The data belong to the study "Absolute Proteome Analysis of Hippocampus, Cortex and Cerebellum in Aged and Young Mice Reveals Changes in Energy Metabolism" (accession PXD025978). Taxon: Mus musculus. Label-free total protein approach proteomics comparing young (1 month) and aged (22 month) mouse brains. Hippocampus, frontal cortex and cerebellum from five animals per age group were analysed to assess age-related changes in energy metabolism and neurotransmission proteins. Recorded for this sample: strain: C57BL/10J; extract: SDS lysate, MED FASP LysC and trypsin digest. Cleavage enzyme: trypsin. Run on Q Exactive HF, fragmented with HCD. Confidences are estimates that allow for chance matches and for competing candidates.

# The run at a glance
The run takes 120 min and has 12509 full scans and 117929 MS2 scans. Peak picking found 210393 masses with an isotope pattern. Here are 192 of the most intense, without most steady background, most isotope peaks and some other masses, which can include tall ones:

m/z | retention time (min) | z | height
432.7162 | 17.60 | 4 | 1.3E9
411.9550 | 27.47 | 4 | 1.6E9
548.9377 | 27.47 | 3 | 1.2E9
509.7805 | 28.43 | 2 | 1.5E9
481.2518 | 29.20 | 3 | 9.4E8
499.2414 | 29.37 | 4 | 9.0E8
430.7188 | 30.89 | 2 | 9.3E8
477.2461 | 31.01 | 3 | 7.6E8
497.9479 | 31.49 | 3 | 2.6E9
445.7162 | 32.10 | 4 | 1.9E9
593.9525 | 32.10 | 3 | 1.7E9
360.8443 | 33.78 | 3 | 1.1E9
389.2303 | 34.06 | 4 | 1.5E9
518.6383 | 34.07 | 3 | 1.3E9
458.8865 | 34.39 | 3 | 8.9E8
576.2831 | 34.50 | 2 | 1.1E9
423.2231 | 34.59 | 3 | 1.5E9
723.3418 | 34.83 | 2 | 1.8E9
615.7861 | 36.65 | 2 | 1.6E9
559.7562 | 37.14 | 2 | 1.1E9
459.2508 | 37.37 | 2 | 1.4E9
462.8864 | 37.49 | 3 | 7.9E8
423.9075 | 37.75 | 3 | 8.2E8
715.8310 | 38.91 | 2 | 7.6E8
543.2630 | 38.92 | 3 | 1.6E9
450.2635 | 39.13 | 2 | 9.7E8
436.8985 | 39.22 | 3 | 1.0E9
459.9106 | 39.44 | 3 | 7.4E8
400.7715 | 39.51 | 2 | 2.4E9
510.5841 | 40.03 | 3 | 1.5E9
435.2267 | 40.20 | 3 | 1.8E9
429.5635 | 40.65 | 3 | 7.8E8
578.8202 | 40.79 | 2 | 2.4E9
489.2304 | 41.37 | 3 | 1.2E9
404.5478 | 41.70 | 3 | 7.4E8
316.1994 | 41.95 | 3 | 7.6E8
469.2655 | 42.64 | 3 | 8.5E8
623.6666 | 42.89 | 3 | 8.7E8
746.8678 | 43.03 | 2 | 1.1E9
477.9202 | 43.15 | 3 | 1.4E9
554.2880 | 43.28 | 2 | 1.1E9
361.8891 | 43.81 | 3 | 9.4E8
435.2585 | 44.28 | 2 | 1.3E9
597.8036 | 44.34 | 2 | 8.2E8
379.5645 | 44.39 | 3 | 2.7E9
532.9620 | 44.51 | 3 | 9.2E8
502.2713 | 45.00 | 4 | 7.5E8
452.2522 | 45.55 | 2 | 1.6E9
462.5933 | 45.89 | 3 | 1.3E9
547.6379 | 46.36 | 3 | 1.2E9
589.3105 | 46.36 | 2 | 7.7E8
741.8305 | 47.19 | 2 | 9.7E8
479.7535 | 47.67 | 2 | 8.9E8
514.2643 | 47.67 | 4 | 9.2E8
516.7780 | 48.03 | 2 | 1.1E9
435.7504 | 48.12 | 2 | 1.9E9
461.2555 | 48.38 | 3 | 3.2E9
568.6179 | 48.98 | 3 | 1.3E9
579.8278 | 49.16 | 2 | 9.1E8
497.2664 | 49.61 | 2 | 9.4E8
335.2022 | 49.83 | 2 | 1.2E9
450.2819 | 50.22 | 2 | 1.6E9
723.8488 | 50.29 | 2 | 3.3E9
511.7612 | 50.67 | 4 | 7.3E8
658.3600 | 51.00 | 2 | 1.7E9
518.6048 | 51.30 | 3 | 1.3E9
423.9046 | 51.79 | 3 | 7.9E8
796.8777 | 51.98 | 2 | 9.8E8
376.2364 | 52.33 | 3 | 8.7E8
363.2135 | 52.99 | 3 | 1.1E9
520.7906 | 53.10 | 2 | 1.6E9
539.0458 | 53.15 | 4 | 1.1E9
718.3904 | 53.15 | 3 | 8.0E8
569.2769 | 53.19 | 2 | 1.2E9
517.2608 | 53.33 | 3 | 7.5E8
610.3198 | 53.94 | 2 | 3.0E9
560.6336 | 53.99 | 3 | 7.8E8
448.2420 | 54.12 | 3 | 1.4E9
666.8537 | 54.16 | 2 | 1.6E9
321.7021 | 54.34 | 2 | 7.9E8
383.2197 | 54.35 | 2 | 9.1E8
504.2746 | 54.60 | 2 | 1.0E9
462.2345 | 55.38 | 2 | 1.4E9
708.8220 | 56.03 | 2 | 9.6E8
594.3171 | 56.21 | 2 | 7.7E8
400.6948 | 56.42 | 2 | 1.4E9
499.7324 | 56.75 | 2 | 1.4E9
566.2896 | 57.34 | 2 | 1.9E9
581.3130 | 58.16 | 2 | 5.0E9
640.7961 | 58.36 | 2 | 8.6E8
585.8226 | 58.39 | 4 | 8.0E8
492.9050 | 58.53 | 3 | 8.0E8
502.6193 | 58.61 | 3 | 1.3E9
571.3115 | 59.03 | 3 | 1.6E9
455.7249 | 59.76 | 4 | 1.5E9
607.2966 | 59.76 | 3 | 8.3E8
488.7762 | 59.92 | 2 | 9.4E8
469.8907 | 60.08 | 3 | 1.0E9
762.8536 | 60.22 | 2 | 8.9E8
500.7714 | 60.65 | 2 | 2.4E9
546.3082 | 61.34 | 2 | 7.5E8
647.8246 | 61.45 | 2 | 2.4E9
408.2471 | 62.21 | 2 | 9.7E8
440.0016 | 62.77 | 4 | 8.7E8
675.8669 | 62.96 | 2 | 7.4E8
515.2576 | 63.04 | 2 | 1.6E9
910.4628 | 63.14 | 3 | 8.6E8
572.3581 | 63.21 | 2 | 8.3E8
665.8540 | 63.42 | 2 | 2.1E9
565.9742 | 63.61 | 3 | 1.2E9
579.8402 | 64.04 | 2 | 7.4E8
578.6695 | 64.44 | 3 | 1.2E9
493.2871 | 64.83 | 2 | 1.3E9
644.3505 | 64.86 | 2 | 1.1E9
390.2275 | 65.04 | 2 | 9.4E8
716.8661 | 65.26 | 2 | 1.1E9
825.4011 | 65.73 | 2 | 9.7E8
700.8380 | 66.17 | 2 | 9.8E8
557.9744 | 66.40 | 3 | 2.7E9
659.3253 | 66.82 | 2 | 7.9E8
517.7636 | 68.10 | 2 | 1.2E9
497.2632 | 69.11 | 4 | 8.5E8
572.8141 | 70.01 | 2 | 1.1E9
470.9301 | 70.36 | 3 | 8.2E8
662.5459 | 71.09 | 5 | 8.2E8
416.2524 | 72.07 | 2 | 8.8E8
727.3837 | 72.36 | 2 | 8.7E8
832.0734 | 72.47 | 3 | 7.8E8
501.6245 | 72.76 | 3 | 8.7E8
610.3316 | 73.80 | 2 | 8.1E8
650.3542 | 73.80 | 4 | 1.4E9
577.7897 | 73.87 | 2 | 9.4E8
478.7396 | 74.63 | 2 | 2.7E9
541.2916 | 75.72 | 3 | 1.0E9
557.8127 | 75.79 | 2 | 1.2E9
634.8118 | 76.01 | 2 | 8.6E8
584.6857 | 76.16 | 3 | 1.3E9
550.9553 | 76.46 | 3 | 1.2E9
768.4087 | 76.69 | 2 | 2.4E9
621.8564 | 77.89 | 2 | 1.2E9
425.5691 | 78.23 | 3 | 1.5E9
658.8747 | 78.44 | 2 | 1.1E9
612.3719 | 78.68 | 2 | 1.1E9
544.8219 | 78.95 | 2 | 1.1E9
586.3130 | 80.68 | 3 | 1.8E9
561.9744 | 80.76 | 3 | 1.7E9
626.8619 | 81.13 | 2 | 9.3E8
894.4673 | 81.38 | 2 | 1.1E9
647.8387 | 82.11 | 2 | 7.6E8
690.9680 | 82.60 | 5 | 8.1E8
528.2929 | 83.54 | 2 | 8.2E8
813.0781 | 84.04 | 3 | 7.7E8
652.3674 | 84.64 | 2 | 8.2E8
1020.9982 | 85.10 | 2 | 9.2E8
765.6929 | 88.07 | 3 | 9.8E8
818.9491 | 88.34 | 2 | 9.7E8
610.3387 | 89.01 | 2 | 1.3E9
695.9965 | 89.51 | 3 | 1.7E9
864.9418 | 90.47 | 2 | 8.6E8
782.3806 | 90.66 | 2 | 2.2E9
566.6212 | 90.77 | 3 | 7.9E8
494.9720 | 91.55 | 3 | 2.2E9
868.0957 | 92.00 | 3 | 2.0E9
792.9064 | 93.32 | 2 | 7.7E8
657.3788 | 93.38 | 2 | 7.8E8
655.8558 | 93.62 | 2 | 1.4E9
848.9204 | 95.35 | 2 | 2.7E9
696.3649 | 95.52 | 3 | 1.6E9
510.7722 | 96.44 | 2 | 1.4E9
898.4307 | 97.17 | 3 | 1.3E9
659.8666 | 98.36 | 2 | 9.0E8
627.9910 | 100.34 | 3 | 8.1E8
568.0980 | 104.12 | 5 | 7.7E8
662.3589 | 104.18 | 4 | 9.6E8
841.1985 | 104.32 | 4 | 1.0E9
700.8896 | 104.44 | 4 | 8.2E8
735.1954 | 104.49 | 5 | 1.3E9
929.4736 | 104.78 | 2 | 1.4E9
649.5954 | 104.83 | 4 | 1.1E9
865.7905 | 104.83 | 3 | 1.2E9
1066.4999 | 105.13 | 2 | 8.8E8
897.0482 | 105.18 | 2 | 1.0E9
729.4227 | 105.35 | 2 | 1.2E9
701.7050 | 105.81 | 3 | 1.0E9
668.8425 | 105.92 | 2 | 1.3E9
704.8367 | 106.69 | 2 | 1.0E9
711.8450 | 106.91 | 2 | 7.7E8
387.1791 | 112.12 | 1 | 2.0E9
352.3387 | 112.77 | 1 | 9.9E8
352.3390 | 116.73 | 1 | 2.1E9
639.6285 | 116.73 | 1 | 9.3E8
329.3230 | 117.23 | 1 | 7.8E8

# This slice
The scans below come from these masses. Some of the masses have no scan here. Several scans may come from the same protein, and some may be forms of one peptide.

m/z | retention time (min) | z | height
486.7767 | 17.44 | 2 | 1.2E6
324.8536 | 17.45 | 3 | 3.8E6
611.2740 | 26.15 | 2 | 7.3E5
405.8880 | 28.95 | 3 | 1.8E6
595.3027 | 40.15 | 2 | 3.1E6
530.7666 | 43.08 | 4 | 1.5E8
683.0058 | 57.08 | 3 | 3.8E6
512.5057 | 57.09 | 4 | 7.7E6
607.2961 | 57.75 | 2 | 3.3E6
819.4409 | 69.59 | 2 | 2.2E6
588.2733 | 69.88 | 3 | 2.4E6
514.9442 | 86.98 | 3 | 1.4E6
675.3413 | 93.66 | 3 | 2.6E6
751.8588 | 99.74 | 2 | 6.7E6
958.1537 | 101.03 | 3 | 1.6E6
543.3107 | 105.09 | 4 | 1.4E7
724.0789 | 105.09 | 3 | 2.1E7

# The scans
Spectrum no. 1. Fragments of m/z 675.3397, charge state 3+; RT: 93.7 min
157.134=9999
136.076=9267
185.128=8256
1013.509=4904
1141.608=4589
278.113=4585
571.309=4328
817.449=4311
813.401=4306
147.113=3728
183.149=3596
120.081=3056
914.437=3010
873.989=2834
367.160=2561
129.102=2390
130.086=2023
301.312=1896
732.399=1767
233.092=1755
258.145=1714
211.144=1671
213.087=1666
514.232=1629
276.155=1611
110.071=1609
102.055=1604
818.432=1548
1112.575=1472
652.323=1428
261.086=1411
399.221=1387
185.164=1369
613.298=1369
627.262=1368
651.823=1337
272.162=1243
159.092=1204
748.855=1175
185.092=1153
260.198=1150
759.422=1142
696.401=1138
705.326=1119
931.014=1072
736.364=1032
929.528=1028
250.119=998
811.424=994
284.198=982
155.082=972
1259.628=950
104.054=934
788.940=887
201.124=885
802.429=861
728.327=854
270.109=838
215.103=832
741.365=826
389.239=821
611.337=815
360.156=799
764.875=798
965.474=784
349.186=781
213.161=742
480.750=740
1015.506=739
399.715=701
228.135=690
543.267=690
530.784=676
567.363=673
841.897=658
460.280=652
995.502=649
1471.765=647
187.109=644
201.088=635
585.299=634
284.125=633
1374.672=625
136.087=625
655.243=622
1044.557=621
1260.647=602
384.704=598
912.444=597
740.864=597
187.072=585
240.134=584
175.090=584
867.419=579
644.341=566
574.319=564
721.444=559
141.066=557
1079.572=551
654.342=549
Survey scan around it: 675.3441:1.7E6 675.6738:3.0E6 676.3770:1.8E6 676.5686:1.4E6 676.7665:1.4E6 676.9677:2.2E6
Marked peaks:
- 147.11: y1+
- 260.20: y2+
- 567.36: y5+
- 696.40: y6+
- 811.42: y7+
- 914.44: y8+
- 1013.51: y9+
- 1112.58: y10+
- 1259.63: y11+
- 1374.67: y12+
- 736.36: y13++
- 764.88: y14++
- 813.40: y15++
- 185.13: b2+
- 284.20: b3+
- 399.22: b4+
- 912.44: b9+
- 129.10: y1-H2O+
- 130.09: y1-NH3+
- 995.50: y9-H2O+
- 157.13: a2+
- 270.11: internal DPG
- 360.16: internal PDF
- 367.16: internal DPGP
- 514.23: internal PGPDF
- 613.30: internal PGPDFV
- 102.06: Imm-E
- 110.07: Imm-H
- 120.08: Imm-F
Leading candidate: ALVDPGPDFVVCDEGHILK (confidence 90%)
Source protein: Transcriptional regulator ATRX (Atrx, Q61687)

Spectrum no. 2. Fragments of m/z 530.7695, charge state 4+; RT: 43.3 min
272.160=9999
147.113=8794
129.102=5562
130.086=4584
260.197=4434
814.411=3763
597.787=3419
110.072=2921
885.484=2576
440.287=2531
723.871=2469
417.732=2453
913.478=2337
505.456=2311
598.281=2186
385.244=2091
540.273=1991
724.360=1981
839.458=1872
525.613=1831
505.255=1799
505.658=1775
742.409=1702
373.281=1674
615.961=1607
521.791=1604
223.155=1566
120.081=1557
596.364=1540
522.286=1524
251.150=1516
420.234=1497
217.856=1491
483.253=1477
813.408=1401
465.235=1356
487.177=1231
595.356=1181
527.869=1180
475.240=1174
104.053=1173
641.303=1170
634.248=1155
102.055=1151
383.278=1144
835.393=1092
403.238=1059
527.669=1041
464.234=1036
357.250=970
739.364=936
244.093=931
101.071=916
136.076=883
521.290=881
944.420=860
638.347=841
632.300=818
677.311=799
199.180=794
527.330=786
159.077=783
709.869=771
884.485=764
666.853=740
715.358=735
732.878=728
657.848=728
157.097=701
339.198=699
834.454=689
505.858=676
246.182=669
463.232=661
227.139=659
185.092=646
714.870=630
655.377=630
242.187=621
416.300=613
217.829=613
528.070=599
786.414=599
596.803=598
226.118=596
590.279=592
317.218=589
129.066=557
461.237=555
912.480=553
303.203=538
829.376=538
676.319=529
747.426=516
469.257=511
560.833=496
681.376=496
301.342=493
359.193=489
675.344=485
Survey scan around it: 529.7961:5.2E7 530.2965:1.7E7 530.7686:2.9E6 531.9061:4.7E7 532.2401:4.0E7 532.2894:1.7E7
Marked peaks:
- 147.11: y1+
- 246.18: y2+
- 440.29: y4+
- 655.38: y6+
- 742.41: y7+
- 839.46: y8+
- 420.23: y8++
- 251.15: b2+
- 834.45: b8+
- 417.73: b8++
- 483.25: b9++
- 540.27: b10++
- 597.79: b11++
- 641.30: b12++
- 129.10: y1-H2O+
- 130.09: y1-NH3+
- 638.35: y6-NH3+
- 632.30: b12-H2O++
- 223.16: a2+
- 101.07: Imm-Q
- 102.06: Imm-E
- 104.05: Imm-M
- 110.07: Imm-H
Leading candidate: HLGRAELGMNDSPSQSPPVK (confidence 99%)
Source protein: Acetyl-coenzyme A synthetase, cytoplasmic (Acss2, Q9QXG4)

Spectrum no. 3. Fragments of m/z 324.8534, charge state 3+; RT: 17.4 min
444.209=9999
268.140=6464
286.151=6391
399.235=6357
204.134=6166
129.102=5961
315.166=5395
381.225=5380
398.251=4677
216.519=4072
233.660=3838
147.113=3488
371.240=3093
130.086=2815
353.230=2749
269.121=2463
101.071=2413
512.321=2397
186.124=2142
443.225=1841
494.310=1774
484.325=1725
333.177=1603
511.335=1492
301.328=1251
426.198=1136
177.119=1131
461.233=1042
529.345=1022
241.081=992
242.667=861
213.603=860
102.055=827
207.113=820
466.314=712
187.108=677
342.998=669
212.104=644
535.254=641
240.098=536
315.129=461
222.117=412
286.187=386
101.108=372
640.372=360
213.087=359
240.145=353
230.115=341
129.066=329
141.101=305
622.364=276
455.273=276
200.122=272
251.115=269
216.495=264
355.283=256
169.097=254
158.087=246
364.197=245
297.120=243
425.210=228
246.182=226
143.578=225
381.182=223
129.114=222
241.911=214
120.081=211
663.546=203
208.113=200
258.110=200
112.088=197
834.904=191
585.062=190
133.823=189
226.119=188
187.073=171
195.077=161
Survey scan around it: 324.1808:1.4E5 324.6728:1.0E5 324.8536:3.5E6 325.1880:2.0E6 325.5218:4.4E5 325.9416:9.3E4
Marked peaks:
- 147.11: y1+
- 204.13: y2+
- 333.18: y3+
- 461.23: y4+
- 286.15: b2+
- 143.58: b2++
- 399.24: b3+
- 200.12: b3++
- 512.32: b4+
- 640.37: b5+
- 129.10: y1-H2O+
- 130.09: y1-NH3+
- 186.12: y2-H2O+
- 187.11: y2-NH3+
- 315.17: y3-H2O+
- 158.09: y3-H2O++
- 443.23: y4-H2O+
- 444.21: y4-NH3+
- 222.12: y4-H2O++
- 268.14: b2-H2O+
- 269.12: b2-NH3+
- 381.23: b3-H2O+
- 494.31: b4-H2O+
- 622.36: b5-H2O+
- 102.06: a1+
- 371.24: a3+
- 484.33: a4+
- 187.07: internal EG
- 230.12: internal QE-CO
- 240.10: internal QE-H2O
- 258.11: internal QE
- 297.12: internal QEG-H2O
- 315.13: internal QEG
- 511.34: internal RLIQ
- 101.07: Imm-Q
- 101.11: Imm-K
- 112.09: Imm-R-NH3
- 129.11: Imm-R
Leading candidate: ERLIQEGK (confidence 99%)
Source protein: NADH dehydrogenase [ubiquinone] 1 beta subcomplex subunit 4 (Ndufb4, Q9CQC7)

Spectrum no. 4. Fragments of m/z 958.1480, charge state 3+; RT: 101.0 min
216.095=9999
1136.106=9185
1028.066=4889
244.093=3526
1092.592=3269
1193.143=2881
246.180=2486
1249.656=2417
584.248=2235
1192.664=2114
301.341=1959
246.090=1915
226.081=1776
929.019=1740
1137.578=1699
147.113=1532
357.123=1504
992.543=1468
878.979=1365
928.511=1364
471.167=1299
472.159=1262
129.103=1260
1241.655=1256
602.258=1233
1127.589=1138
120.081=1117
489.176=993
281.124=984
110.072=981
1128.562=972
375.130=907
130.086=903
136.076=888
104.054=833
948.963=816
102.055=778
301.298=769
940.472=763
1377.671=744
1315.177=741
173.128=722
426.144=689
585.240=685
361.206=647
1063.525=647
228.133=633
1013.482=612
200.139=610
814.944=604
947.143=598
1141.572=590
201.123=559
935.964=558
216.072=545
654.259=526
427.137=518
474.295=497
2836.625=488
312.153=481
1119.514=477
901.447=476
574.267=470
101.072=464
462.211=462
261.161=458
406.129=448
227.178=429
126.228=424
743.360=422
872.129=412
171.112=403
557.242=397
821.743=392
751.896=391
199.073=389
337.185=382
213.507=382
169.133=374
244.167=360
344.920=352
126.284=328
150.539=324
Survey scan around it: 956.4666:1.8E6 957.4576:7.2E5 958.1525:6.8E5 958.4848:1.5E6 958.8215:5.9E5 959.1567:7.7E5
Marked peaks:
- 147.11: y1+
- 246.18: y2+
- 361.21: y3+
- 474.30: y4+
- 814.94: y15++
- 878.98: y16++
- 928.51: y17++
- 992.54: y18++
- 1028.07: y19++
- 1092.59: y20++
- 1136.11: y21++
- 1192.66: y22++
- 1249.66: y23++
- 1315.18: y24++
- 244.09: b2+
- 375.13: b3+
- 489.18: b4+
- 602.26: b5+
- 129.10: y1-H2O+
- 130.09: y1-NH3+
- 1127.59: y21-NH3++
- 226.08: b2-H2O+
- 357.12: b3-H2O+
- 471.17: b4-H2O+
- 584.25: b5-H2O+
- 585.24: b5-NH3+
- 102.06: a1+
- 216.10: a2+
- 574.27: a5+
- 173.13: internal LS-CO
- 200.14: internal NL-CO
- 201.12: internal LS
- 228.13: internal NL
- 246.09: internal NM
- 101.07: Imm-Q
- 104.05: Imm-M
- 929.02: y17++ isotope
Leading candidate: ENMNLSEAQVQALALSRQASQELDVK (confidence 90%)
Source protein: Transcriptional regulator ATRX (Atrx, Q61687)

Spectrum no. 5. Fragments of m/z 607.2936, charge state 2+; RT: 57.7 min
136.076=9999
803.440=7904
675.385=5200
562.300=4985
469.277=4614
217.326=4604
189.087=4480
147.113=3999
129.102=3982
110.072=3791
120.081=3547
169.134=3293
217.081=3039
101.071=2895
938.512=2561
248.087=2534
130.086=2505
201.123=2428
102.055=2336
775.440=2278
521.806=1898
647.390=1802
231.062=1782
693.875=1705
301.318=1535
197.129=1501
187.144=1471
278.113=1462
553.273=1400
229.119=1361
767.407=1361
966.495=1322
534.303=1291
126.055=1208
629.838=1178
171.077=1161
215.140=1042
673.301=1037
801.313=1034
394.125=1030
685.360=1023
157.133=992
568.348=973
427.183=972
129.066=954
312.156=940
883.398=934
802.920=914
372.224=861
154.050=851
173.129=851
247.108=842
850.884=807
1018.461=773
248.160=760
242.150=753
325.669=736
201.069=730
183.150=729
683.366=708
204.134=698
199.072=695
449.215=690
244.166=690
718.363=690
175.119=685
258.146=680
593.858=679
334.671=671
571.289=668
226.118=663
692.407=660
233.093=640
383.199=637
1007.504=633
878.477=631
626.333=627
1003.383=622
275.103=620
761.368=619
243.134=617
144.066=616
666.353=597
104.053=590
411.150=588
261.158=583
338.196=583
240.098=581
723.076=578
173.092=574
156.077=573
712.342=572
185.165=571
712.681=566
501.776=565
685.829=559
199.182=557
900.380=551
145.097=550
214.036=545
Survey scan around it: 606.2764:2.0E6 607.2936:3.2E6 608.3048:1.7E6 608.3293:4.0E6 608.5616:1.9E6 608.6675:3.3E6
Marked peaks:
- 248.09: y2+
- 411.15: y3+
- 449.22: b3+
- 562.30: b4+
- 675.39: b5+
- 338.20: b5++
- 803.44: b6+
- 966.50: b7+
- 231.06: y2-NH3+
- 394.13: y3-NH3+
- 534.30: a4+
- 647.39: a5+
- 938.51: a7+
- 101.07: Imm-Q
- 102.06: Imm-E
- 136.08: Imm-Y
Leading candidate: REYLLQYND (confidence 95%)
Source protein: NADH dehydrogenase [ubiquinone] 1 beta subcomplex subunit 4 (Ndufb4, Q9CQC7)

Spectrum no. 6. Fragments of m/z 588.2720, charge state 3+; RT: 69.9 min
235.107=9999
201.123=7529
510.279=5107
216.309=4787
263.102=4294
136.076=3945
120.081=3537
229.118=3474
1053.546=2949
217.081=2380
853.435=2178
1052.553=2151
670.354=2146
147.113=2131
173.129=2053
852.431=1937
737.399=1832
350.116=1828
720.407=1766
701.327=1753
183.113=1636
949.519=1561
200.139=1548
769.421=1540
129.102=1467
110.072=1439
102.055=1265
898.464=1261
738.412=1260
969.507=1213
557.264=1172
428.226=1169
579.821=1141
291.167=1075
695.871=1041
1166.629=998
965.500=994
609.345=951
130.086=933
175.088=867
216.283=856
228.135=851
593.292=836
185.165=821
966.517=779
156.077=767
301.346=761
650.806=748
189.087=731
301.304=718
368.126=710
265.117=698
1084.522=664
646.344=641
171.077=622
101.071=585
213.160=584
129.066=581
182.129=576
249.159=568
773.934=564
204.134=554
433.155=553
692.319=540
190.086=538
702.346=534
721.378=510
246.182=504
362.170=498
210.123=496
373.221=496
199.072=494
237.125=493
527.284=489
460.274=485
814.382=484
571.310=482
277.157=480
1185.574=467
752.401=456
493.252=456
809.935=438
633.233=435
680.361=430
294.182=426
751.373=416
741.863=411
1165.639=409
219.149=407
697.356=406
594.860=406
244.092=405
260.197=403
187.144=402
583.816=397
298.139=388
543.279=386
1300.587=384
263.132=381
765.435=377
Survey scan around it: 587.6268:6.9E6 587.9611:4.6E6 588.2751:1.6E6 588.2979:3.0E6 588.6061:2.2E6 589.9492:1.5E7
Marked peaks:
- 147.11: y1+
- 204.13: y2+
- 291.17: y3+
- 428.23: y4+
- 557.26: y5+
- 670.35: y6+
- 769.42: y7+
- 898.46: y8+
- 969.51: y9+
- 1084.52: y10+
- 1185.57: y11+
- 593.29: y11++
- 650.81: y12++
- 701.33: y13++
- 263.10: b2+
- 362.17: b3+
- 129.10: y1-H2O+
- 130.09: y1-NH3+
- 752.40: y7-NH3+
- 692.32: y13-H2O++
- 741.86: y14-H2O++
- 235.11: a2+
- 433.16: internal TDTD
- 102.06: Imm-E
- 110.07: Imm-H
- 120.08: Imm-F
Leading candidate: DFVTDTDAEVLEHSGK (confidence 90%)
Source protein: Transcriptional regulator ATRX (Atrx, Q61687)

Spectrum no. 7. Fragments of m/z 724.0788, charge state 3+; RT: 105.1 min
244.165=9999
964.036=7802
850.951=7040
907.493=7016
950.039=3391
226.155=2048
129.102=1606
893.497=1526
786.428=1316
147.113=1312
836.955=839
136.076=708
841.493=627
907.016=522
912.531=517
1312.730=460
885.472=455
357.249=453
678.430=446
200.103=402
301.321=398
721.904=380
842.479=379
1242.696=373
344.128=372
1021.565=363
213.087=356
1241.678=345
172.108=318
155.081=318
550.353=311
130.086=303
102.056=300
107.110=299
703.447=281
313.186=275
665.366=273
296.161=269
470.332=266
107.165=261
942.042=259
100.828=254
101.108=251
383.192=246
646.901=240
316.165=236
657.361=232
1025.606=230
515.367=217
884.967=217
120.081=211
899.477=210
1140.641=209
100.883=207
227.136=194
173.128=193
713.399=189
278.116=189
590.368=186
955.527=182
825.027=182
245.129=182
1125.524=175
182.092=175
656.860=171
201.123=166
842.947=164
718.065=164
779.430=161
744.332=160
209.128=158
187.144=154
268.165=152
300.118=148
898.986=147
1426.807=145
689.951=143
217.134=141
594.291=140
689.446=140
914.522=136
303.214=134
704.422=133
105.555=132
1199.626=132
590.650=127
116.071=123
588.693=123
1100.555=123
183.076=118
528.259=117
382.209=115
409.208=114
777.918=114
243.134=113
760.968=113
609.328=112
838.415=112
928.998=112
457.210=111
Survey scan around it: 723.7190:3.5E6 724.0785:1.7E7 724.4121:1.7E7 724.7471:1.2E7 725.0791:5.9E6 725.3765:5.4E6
Marked peaks:
- 147.11: y1+
- 244.17: y2+
- 357.25: y3+
- 470.33: y4+
- 825.03: y14++
- 588.69: y15+++
- 278.12: b2+
- 665.37: b11++
- 721.90: b12++
- 786.43: b13++
- 850.95: b14++
- 907.49: b15++
- 964.04: b16++
- 129.10: y1-H2O+
- 130.09: y1-NH3+
- 226.16: y2-H2O+
- 227.14: y2-NH3+
- 1100.56: b9-NH3+
- 1199.63: b10-NH3+
- 713.40: b12-NH3++
- 777.92: b13-NH3++
- 898.99: b15-NH3++
- 955.53: b16-NH3++
- 243.13: internal LE
- 101.11: Imm-K
- 102.06: Imm-E
- 136.08: Imm-Y
Leading candidate: YNEDIRRGIVLLEELLPK (confidence 99%)
Source protein: Mitochondrial fission 1 protein (Fis1, Q9CQ92)

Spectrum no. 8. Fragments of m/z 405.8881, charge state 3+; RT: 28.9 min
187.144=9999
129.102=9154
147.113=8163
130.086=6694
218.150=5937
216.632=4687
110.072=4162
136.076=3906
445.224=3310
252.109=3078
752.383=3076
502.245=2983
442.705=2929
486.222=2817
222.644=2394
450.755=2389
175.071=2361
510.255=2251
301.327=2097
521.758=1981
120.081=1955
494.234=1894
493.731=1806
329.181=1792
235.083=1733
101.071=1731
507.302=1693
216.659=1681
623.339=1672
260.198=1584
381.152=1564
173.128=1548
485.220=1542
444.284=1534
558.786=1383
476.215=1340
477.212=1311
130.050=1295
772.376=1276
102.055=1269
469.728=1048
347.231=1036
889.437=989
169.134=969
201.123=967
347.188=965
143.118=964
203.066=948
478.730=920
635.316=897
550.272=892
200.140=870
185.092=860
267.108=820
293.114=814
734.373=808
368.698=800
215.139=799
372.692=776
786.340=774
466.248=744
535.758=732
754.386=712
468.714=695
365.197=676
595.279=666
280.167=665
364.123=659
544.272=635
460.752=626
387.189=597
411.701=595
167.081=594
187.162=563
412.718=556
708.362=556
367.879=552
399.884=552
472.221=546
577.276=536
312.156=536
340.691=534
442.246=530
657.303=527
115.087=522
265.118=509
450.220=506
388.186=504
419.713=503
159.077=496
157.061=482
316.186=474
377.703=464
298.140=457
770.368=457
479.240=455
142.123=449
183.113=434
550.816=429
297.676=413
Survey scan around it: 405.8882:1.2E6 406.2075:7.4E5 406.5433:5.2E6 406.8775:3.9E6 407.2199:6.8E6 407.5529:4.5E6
Marked peaks:
- 147.11: y1+
- 260.20: y2+
- 347.23: y3+
- 444.28: y4+
- 222.64: y4++
- 450.76: y7++
- 507.30: y8++
- 550.82: y9++
- 203.07: b2+
- 635.32: b5+
- 772.38: b6+
- 478.73: b8++
- 129.10: y1-H2O+
- 130.09: y1-NH3+
- 442.25: y7-NH3++
- 298.14: b3-H2O+
- 469.73: b8-H2O++
- 175.07: a2+
- 399.88: parent-H2O+++
- 110.07: Imm-H
- 136.08: Imm-Y
Leading candidate: DSIYRHPSLK (confidence 99%)
Source protein: Transcriptional regulator ATRX (Atrx, Q61687)

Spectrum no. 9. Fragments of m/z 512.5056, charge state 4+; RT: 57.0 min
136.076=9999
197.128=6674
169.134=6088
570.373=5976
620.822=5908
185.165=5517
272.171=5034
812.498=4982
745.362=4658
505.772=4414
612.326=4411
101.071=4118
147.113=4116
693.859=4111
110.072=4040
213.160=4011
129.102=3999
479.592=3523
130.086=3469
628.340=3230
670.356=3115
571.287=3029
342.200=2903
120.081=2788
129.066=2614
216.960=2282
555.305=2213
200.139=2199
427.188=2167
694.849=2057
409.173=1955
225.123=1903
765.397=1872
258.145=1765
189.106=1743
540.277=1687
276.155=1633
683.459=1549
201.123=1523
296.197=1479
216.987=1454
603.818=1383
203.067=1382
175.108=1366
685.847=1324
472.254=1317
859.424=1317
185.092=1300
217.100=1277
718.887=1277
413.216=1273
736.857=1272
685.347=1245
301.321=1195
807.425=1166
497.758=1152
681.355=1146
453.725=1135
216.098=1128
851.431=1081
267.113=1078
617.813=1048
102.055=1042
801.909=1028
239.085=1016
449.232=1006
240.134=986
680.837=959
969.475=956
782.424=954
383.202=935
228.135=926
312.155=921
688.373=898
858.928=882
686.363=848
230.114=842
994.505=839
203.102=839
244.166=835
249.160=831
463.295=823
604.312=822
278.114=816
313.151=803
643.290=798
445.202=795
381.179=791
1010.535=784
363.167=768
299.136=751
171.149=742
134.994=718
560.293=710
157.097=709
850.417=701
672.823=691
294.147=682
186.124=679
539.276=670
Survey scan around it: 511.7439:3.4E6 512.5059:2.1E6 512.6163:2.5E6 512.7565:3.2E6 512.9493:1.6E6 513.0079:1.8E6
Marked peaks:
- 147.11: y1+
- 276.16: y2+
- 413.22: y3+
- 782.42: y6+
- 449.23: y7++
- 1010.54: y8+
- 505.77: y8++
- 555.31: y9++
- 612.33: y10++
- 693.86: y11++
- 745.36: y12++
- 801.91: y13++
- 858.93: y14++
- 129.07: b2+
- 230.11: b3+
- 445.20: b5+
- 129.10: y1-H2O+
- 130.09: y1-NH3+
- 258.15: y2-H2O+
- 765.40: y6-NH3+
- 383.20: y6-NH3++
- 603.82: y10-NH3++
- 685.35: y11-NH3++
- 736.86: y12-NH3++
- 850.42: y14-NH3++
- 313.15: b4-H2O+
- 427.19: b5-H2O+
- 540.28: b6-H2O+
- 643.29: b7-H2O+
- 101.07: a2+
- 102.06: Imm-E
- 110.07: Imm-H
- 136.08: Imm-Y
- 685.85: y11-NH3++ isotope
- 859.42: y14++ isotope
Leading candidate: GATTNICYNVLDRNVHEK (confidence 99%)
Source protein: Acetyl-coenzyme A synthetase, cytoplasmic (Acss2, Q9QXG4)
Probable second peptide in the scan: VPVVFTQHGVAEPR [z=3] - b2+ 197.13, y2+ 272.17, b3+ 296.20, y4+ 472.25, y6+ 628.34, y9+ 994.51

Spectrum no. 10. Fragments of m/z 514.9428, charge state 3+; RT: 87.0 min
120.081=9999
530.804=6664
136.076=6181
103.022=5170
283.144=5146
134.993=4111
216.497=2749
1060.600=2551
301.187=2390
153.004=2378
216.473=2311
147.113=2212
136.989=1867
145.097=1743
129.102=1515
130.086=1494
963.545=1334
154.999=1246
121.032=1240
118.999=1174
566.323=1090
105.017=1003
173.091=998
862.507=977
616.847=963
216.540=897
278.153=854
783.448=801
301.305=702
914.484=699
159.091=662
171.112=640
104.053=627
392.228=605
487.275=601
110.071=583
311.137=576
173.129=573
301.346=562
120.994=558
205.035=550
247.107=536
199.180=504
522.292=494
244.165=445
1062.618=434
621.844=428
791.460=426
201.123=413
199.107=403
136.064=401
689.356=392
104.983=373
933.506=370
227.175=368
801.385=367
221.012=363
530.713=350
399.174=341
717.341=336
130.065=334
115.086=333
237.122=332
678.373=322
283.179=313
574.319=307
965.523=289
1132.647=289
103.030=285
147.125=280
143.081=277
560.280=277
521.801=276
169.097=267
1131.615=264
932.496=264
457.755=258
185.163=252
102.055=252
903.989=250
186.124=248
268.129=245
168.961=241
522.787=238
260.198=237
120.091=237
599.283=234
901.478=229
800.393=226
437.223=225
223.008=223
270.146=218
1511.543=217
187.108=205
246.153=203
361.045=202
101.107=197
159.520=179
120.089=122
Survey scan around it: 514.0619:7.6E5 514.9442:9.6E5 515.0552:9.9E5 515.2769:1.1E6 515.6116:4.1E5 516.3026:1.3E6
Marked peaks:
- 147.11: y1+
- 278.15: y2+
- 678.37: y5+
- 791.46: y6+
- 862.51: y7+
- 963.55: y8+
- 1060.60: y9+
- 530.80: y9++
- 566.32: y10++
- 616.85: y11++
- 311.14: b2+
- 129.10: y1-H2O+
- 130.09: y1-NH3+
- 521.80: y9-H2O++
- 522.29: y9-NH3++
- 283.14: a2+
- 145.10: internal TA-CO
- 169.10: internal AP
- 171.11: internal PT-CO
- 173.09: internal TA
- 199.11: internal PT
- 270.15: internal TAP
- 101.11: Imm-K
- 104.05: Imm-M
- 120.08: Imm-F
- 136.08: Imm-Y
Leading candidate: FYTAPTAIRMLMK (confidence 99%)
Source protein: Acetyl-coenzyme A synthetase, cytoplasmic (Acss2, Q9QXG4)

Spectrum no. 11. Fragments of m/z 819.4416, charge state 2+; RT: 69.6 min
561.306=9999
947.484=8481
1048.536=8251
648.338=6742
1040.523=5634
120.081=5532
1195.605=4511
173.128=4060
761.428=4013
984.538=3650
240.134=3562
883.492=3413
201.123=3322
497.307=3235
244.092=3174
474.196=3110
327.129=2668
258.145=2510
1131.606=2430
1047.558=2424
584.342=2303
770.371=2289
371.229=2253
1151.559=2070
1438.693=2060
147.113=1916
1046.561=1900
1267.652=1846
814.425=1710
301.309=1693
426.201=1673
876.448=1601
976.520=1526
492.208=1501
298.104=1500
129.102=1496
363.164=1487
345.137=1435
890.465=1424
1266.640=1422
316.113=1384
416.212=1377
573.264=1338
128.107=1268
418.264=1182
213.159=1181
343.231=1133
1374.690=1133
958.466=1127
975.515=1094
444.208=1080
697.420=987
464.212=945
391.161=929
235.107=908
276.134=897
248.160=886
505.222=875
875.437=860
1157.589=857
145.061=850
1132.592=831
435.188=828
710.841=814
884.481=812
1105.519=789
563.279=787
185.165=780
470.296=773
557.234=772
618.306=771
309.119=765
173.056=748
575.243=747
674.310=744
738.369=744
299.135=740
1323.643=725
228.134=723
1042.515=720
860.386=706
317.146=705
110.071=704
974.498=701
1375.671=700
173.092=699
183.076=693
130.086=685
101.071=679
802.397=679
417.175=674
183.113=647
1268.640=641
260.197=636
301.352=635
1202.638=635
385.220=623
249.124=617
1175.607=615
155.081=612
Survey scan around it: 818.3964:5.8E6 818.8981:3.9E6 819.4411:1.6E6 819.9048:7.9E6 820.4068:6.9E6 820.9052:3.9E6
Marked peaks:
- 147.11: y1+
- 505.22: y4+
- 618.31: y5+
- 814.43: y7+
- 1040.52: y9+
- 1267.65: y11+
- 258.15: b3+
- 371.23: b4+
- 470.30: b5+
- 129.10: y1-H2O+
- 130.09: y1-NH3+
- 1151.56: y10-NH3+
- 240.13: b3-H2O+
- 343.23: a4+
- 101.07: Imm-Q
Leading candidate: GTVIVQPEPVLNEDK (confidence 90%)
Source protein: Transcriptional regulator ATRX (Atrx, Q61687)

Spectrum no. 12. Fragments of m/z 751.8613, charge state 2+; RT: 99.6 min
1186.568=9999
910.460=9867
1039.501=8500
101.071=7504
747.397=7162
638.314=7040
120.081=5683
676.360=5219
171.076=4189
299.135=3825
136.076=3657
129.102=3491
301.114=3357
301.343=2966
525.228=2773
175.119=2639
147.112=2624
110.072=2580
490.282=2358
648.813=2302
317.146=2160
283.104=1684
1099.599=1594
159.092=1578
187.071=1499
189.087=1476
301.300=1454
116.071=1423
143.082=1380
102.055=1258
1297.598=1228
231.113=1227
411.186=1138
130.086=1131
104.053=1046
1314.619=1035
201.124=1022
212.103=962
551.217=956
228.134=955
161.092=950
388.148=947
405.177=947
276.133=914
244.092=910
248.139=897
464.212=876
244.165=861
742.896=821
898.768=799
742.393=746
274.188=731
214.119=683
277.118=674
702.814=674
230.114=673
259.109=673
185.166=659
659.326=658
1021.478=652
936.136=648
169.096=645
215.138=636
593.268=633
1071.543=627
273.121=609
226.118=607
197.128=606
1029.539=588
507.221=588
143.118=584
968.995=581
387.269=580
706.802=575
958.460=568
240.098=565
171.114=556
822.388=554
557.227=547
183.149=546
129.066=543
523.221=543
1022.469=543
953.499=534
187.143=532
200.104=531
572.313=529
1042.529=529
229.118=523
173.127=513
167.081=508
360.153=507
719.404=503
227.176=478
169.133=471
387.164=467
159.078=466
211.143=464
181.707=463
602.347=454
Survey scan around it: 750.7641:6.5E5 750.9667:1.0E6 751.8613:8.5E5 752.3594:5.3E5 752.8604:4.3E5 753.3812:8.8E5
Marked peaks:
- 175.12: y1+
- 274.19: y2+
- 387.27: y3+
- 490.28: y4+
- 676.36: y5+
- 747.40: y6+
- 910.46: y7+
- 1039.50: y8+
- 1186.57: y9+
- 1314.62: y10+
- 189.09: b2+
- 317.15: b3+
- 464.21: b4+
- 659.33: y5-NH3+
- 1021.48: y8-H2O+
- 1022.47: y8-NH3+
- 1297.60: y10-NH3+
- 648.81: y10-H2O++
- 171.08: b2-H2O+
- 299.14: b3-H2O+
- 161.09: a2+
- 212.10: internal TQ-H2O
- 230.11: internal TQ
- 248.14: internal QF-CO
- 259.11: internal FE-H2O
- 276.13: internal QF
- 277.12: internal FE
- 387.16: internal QFE-H2O
- 405.18: internal QFE
- 101.07: Imm-Q
- 102.06: Imm-E
- 120.08: Imm-F
- 136.08: Imm-Y
- 159.09: Imm-W
Leading candidate: STQFEYAWCLVR (confidence 99%)
Source protein: Mitochondrial fission 1 protein (Fis1, Q9CQ92)

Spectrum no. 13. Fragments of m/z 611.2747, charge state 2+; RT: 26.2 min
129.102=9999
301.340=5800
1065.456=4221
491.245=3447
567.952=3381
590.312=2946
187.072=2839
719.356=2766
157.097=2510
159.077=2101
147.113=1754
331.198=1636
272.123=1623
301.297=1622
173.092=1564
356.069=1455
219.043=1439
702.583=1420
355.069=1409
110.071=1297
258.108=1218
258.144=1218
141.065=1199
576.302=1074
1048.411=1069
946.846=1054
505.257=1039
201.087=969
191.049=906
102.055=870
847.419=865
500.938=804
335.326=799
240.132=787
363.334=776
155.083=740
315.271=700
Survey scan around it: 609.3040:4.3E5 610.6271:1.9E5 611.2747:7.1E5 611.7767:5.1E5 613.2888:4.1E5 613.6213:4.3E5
Marked peaks:
- 147.11: y1+
- 491.25: y4+
- 590.31: y5+
- 719.36: y6+
- 847.42: y7+
- 1065.46: y9+
- 157.10: b2+
- 272.12: b3+
- 258.14: y2-H2O+
- 1048.41: y9-NH3+
- 129.10: a2+
- 191.05: internal DC-CO
- 219.04: internal DC
- 258.11: internal QE
- 102.06: Imm-E
Leading candidate: GVDCQEVSQEK (confidence 99%)
Source protein: Transcriptional regulator ATRX (Atrx, Q61687)

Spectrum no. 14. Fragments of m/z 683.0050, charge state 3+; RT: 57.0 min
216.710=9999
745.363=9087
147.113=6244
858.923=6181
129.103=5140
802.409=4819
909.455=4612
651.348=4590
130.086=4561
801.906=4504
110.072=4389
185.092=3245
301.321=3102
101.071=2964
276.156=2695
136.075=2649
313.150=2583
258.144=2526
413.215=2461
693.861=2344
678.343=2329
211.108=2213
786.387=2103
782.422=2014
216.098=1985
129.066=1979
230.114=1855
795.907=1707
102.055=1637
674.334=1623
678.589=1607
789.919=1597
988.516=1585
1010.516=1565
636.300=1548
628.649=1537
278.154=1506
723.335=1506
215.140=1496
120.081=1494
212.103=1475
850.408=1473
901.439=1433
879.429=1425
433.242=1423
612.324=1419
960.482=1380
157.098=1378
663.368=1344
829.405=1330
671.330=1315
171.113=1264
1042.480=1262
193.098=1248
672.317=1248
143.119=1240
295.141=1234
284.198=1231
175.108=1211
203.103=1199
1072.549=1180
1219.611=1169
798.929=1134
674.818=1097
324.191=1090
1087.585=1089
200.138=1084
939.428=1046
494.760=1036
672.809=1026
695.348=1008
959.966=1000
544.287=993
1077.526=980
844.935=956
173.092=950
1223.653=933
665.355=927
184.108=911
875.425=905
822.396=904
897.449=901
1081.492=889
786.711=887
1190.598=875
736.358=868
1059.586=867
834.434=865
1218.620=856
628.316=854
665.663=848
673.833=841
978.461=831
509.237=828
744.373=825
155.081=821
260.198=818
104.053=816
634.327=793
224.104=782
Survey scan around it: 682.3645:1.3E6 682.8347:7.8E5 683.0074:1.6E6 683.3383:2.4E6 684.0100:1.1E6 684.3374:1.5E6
Same neutral mass as scan 9, at another charge and at about the same time. Recurring here: that scan's y2+, y3+, y6+, y10++, y11++, y12++, y13++ and y14++.
Marked peaks:
- 147.11: y1+
- 276.16: y2+
- 413.22: y3+
- 782.42: y6+
- 897.45: y7+
- 1223.65: y10+
- 612.32: y10++
- 693.86: y11++
- 745.36: y12++
- 801.91: y13++
- 858.92: y14++
- 909.46: y15++
- 959.97: y16++
- 129.07: b2+
- 230.11: b3+
- 129.10: y1-H2O+
- 130.09: y1-NH3+
- 258.14: y2-H2O+
- 736.36: y12-H2O++
- 850.41: y14-NH3++
- 212.10: b3-H2O+
- 313.15: b4-H2O+
- 101.07: a2+
- 102.06: Imm-E
- 110.07: Imm-H
- 136.08: Imm-Y
- 802.41: y13++ isotope
Leading candidate: GATTNICYNVLDRNVHEK (confidence 99%)
Source protein: Acetyl-coenzyme A synthetase, cytoplasmic (Acss2, Q9QXG4)

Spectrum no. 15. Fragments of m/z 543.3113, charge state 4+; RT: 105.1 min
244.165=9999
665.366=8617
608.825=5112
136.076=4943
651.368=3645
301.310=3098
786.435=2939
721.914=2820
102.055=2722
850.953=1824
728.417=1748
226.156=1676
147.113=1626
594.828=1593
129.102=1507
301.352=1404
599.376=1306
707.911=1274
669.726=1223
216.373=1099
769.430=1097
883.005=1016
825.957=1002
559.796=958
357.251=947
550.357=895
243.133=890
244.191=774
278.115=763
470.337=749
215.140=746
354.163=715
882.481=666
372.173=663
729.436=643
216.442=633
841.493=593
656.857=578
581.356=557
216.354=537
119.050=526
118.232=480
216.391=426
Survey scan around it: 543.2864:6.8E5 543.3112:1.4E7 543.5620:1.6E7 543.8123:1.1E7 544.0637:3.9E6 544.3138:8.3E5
Same neutral mass as scan 7, at another charge and at about the same time. Recurring here: that scan's b11++, b12++, b13++, b14++, y1+, y2+, y3+ and y4+.
Marked peaks:
- 147.11: y1+
- 244.17: y2+
- 357.25: y3+
- 470.34: y4+
- 599.38: y5+
- 728.42: y6+
- 841.49: y7+
- 550.36: y14+++
- 669.73: y17+++
- 278.12: b2+
- 608.83: b10++
- 665.37: b11++
- 721.91: b12++
- 786.44: b13++
- 850.95: b14++
- 129.10: y1-H2O+
- 226.16: y2-H2O+
- 581.36: y5-H2O+
- 656.86: b11-NH3++
- 215.14: internal LE-CO
- 243.13: internal LE
- 102.06: Imm-E
- 136.08: Imm-Y
Leading candidate: YNEDIRRGIVLLEELLPK (confidence 99%)
Source protein: Mitochondrial fission 1 protein (Fis1, Q9CQ92)

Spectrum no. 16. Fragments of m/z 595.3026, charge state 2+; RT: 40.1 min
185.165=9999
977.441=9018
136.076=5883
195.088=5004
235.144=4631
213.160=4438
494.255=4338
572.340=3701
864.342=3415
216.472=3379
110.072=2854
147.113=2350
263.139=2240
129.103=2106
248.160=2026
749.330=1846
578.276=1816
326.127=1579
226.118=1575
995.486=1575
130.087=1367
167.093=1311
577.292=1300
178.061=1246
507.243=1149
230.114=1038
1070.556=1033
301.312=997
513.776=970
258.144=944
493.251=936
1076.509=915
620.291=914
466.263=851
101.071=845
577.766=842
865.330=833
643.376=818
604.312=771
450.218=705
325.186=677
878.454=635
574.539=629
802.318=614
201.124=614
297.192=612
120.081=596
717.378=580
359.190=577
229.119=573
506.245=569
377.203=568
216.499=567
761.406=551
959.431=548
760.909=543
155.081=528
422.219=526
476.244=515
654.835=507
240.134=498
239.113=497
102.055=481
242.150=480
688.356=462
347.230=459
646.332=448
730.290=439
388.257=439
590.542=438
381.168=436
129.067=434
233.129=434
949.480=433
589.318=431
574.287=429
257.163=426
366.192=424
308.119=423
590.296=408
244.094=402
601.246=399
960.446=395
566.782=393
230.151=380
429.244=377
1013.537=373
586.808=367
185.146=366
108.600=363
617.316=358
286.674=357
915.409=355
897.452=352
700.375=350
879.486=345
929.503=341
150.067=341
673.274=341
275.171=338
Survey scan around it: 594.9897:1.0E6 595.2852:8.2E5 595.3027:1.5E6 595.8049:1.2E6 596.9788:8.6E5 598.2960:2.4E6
Marked peaks:
- 147.11: y1+
- 248.16: y2+
- 377.20: y3+
- 506.25: y4+
- 620.29: y5+
- 749.33: y6+
- 977.44: y8+
- 1076.51: y9+
- 213.16: b2+
- 129.10: y1-H2O+
- 130.09: y1-NH3+
- 230.15: y2-H2O+
- 359.19: y3-H2O+
- 959.43: y8-H2O+
- 185.17: a2+
- 102.06: Imm-E
Leading candidate: LVLDENEETK (confidence 99%)
Source protein: Transcriptional regulator ATRX (Atrx, Q61687)

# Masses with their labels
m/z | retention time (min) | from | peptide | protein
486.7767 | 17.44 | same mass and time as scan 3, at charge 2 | ERLIQEGK | Ndufb4
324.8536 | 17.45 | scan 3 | ERLIQEGK | Ndufb4
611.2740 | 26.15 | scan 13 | GVDCQEVSQEK | Atrx
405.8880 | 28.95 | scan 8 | DSIYRHPSLK | Atrx
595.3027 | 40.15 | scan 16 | LVLDENEETK | Atrx
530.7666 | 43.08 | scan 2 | HLGRAELGMNDSPSQSPPVK | Acss2
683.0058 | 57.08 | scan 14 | GATTNICYNVLDRNVHEK | Acss2
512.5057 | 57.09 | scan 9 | GATTNICYNVLDRNVHEK | Acss2
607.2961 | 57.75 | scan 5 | REYLLQYND | Ndufb4
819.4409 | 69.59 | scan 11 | GTVIVQPEPVLNEDK | Atrx
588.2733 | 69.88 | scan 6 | DFVTDTDAEVLEHSGK | Atrx
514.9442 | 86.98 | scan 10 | FYTAPTAIRMLMK | Acss2
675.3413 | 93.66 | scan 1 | ALVDPGPDFVVCDEGHILK | Atrx
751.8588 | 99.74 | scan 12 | STQFEYAWCLVR | Fis1
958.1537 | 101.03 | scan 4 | ENMNLSEAQVQALALSRQASQELDVK | Atrx
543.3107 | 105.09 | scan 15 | YNEDIRRGIVLLEELLPK | Fis1
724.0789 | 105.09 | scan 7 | YNEDIRRGIVLLEELLPK | Fis1

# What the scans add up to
- Scans 1, 4, 6, 8, 11, 13 and 16: 7 peptides of Transcriptional regulator ATRX (Atrx, Q61687). These scans cover residues 123-137, 183-192, 594-604, 1522-1531, 1692-1710, 1987-2002 and 2343-2368 of its 2476 residues.
- Scans 2, 9, 10 and 14: 3 peptides of Acetyl-coenzyme A synthetase, cytoplasmic (Acss2, Q9QXG4). These scans cover residues 98-115, 252-271 and 406-418 of its 701 residues.
- Scans 3 and 5: 2 peptides of NADH dehydrogenase [ubiquinone] 1 beta subcomplex subunit 4 (Ndufb4, Q9CQC7). These scans cover residues 45-53 and 113-120 of its 129 residues.
- Scans 7, 12 and 15: 2 peptides of Mitochondrial fission 1 protein (Fis1, Q9CQ92). These scans cover residues 33-44 and 47-64 of its 152 residues.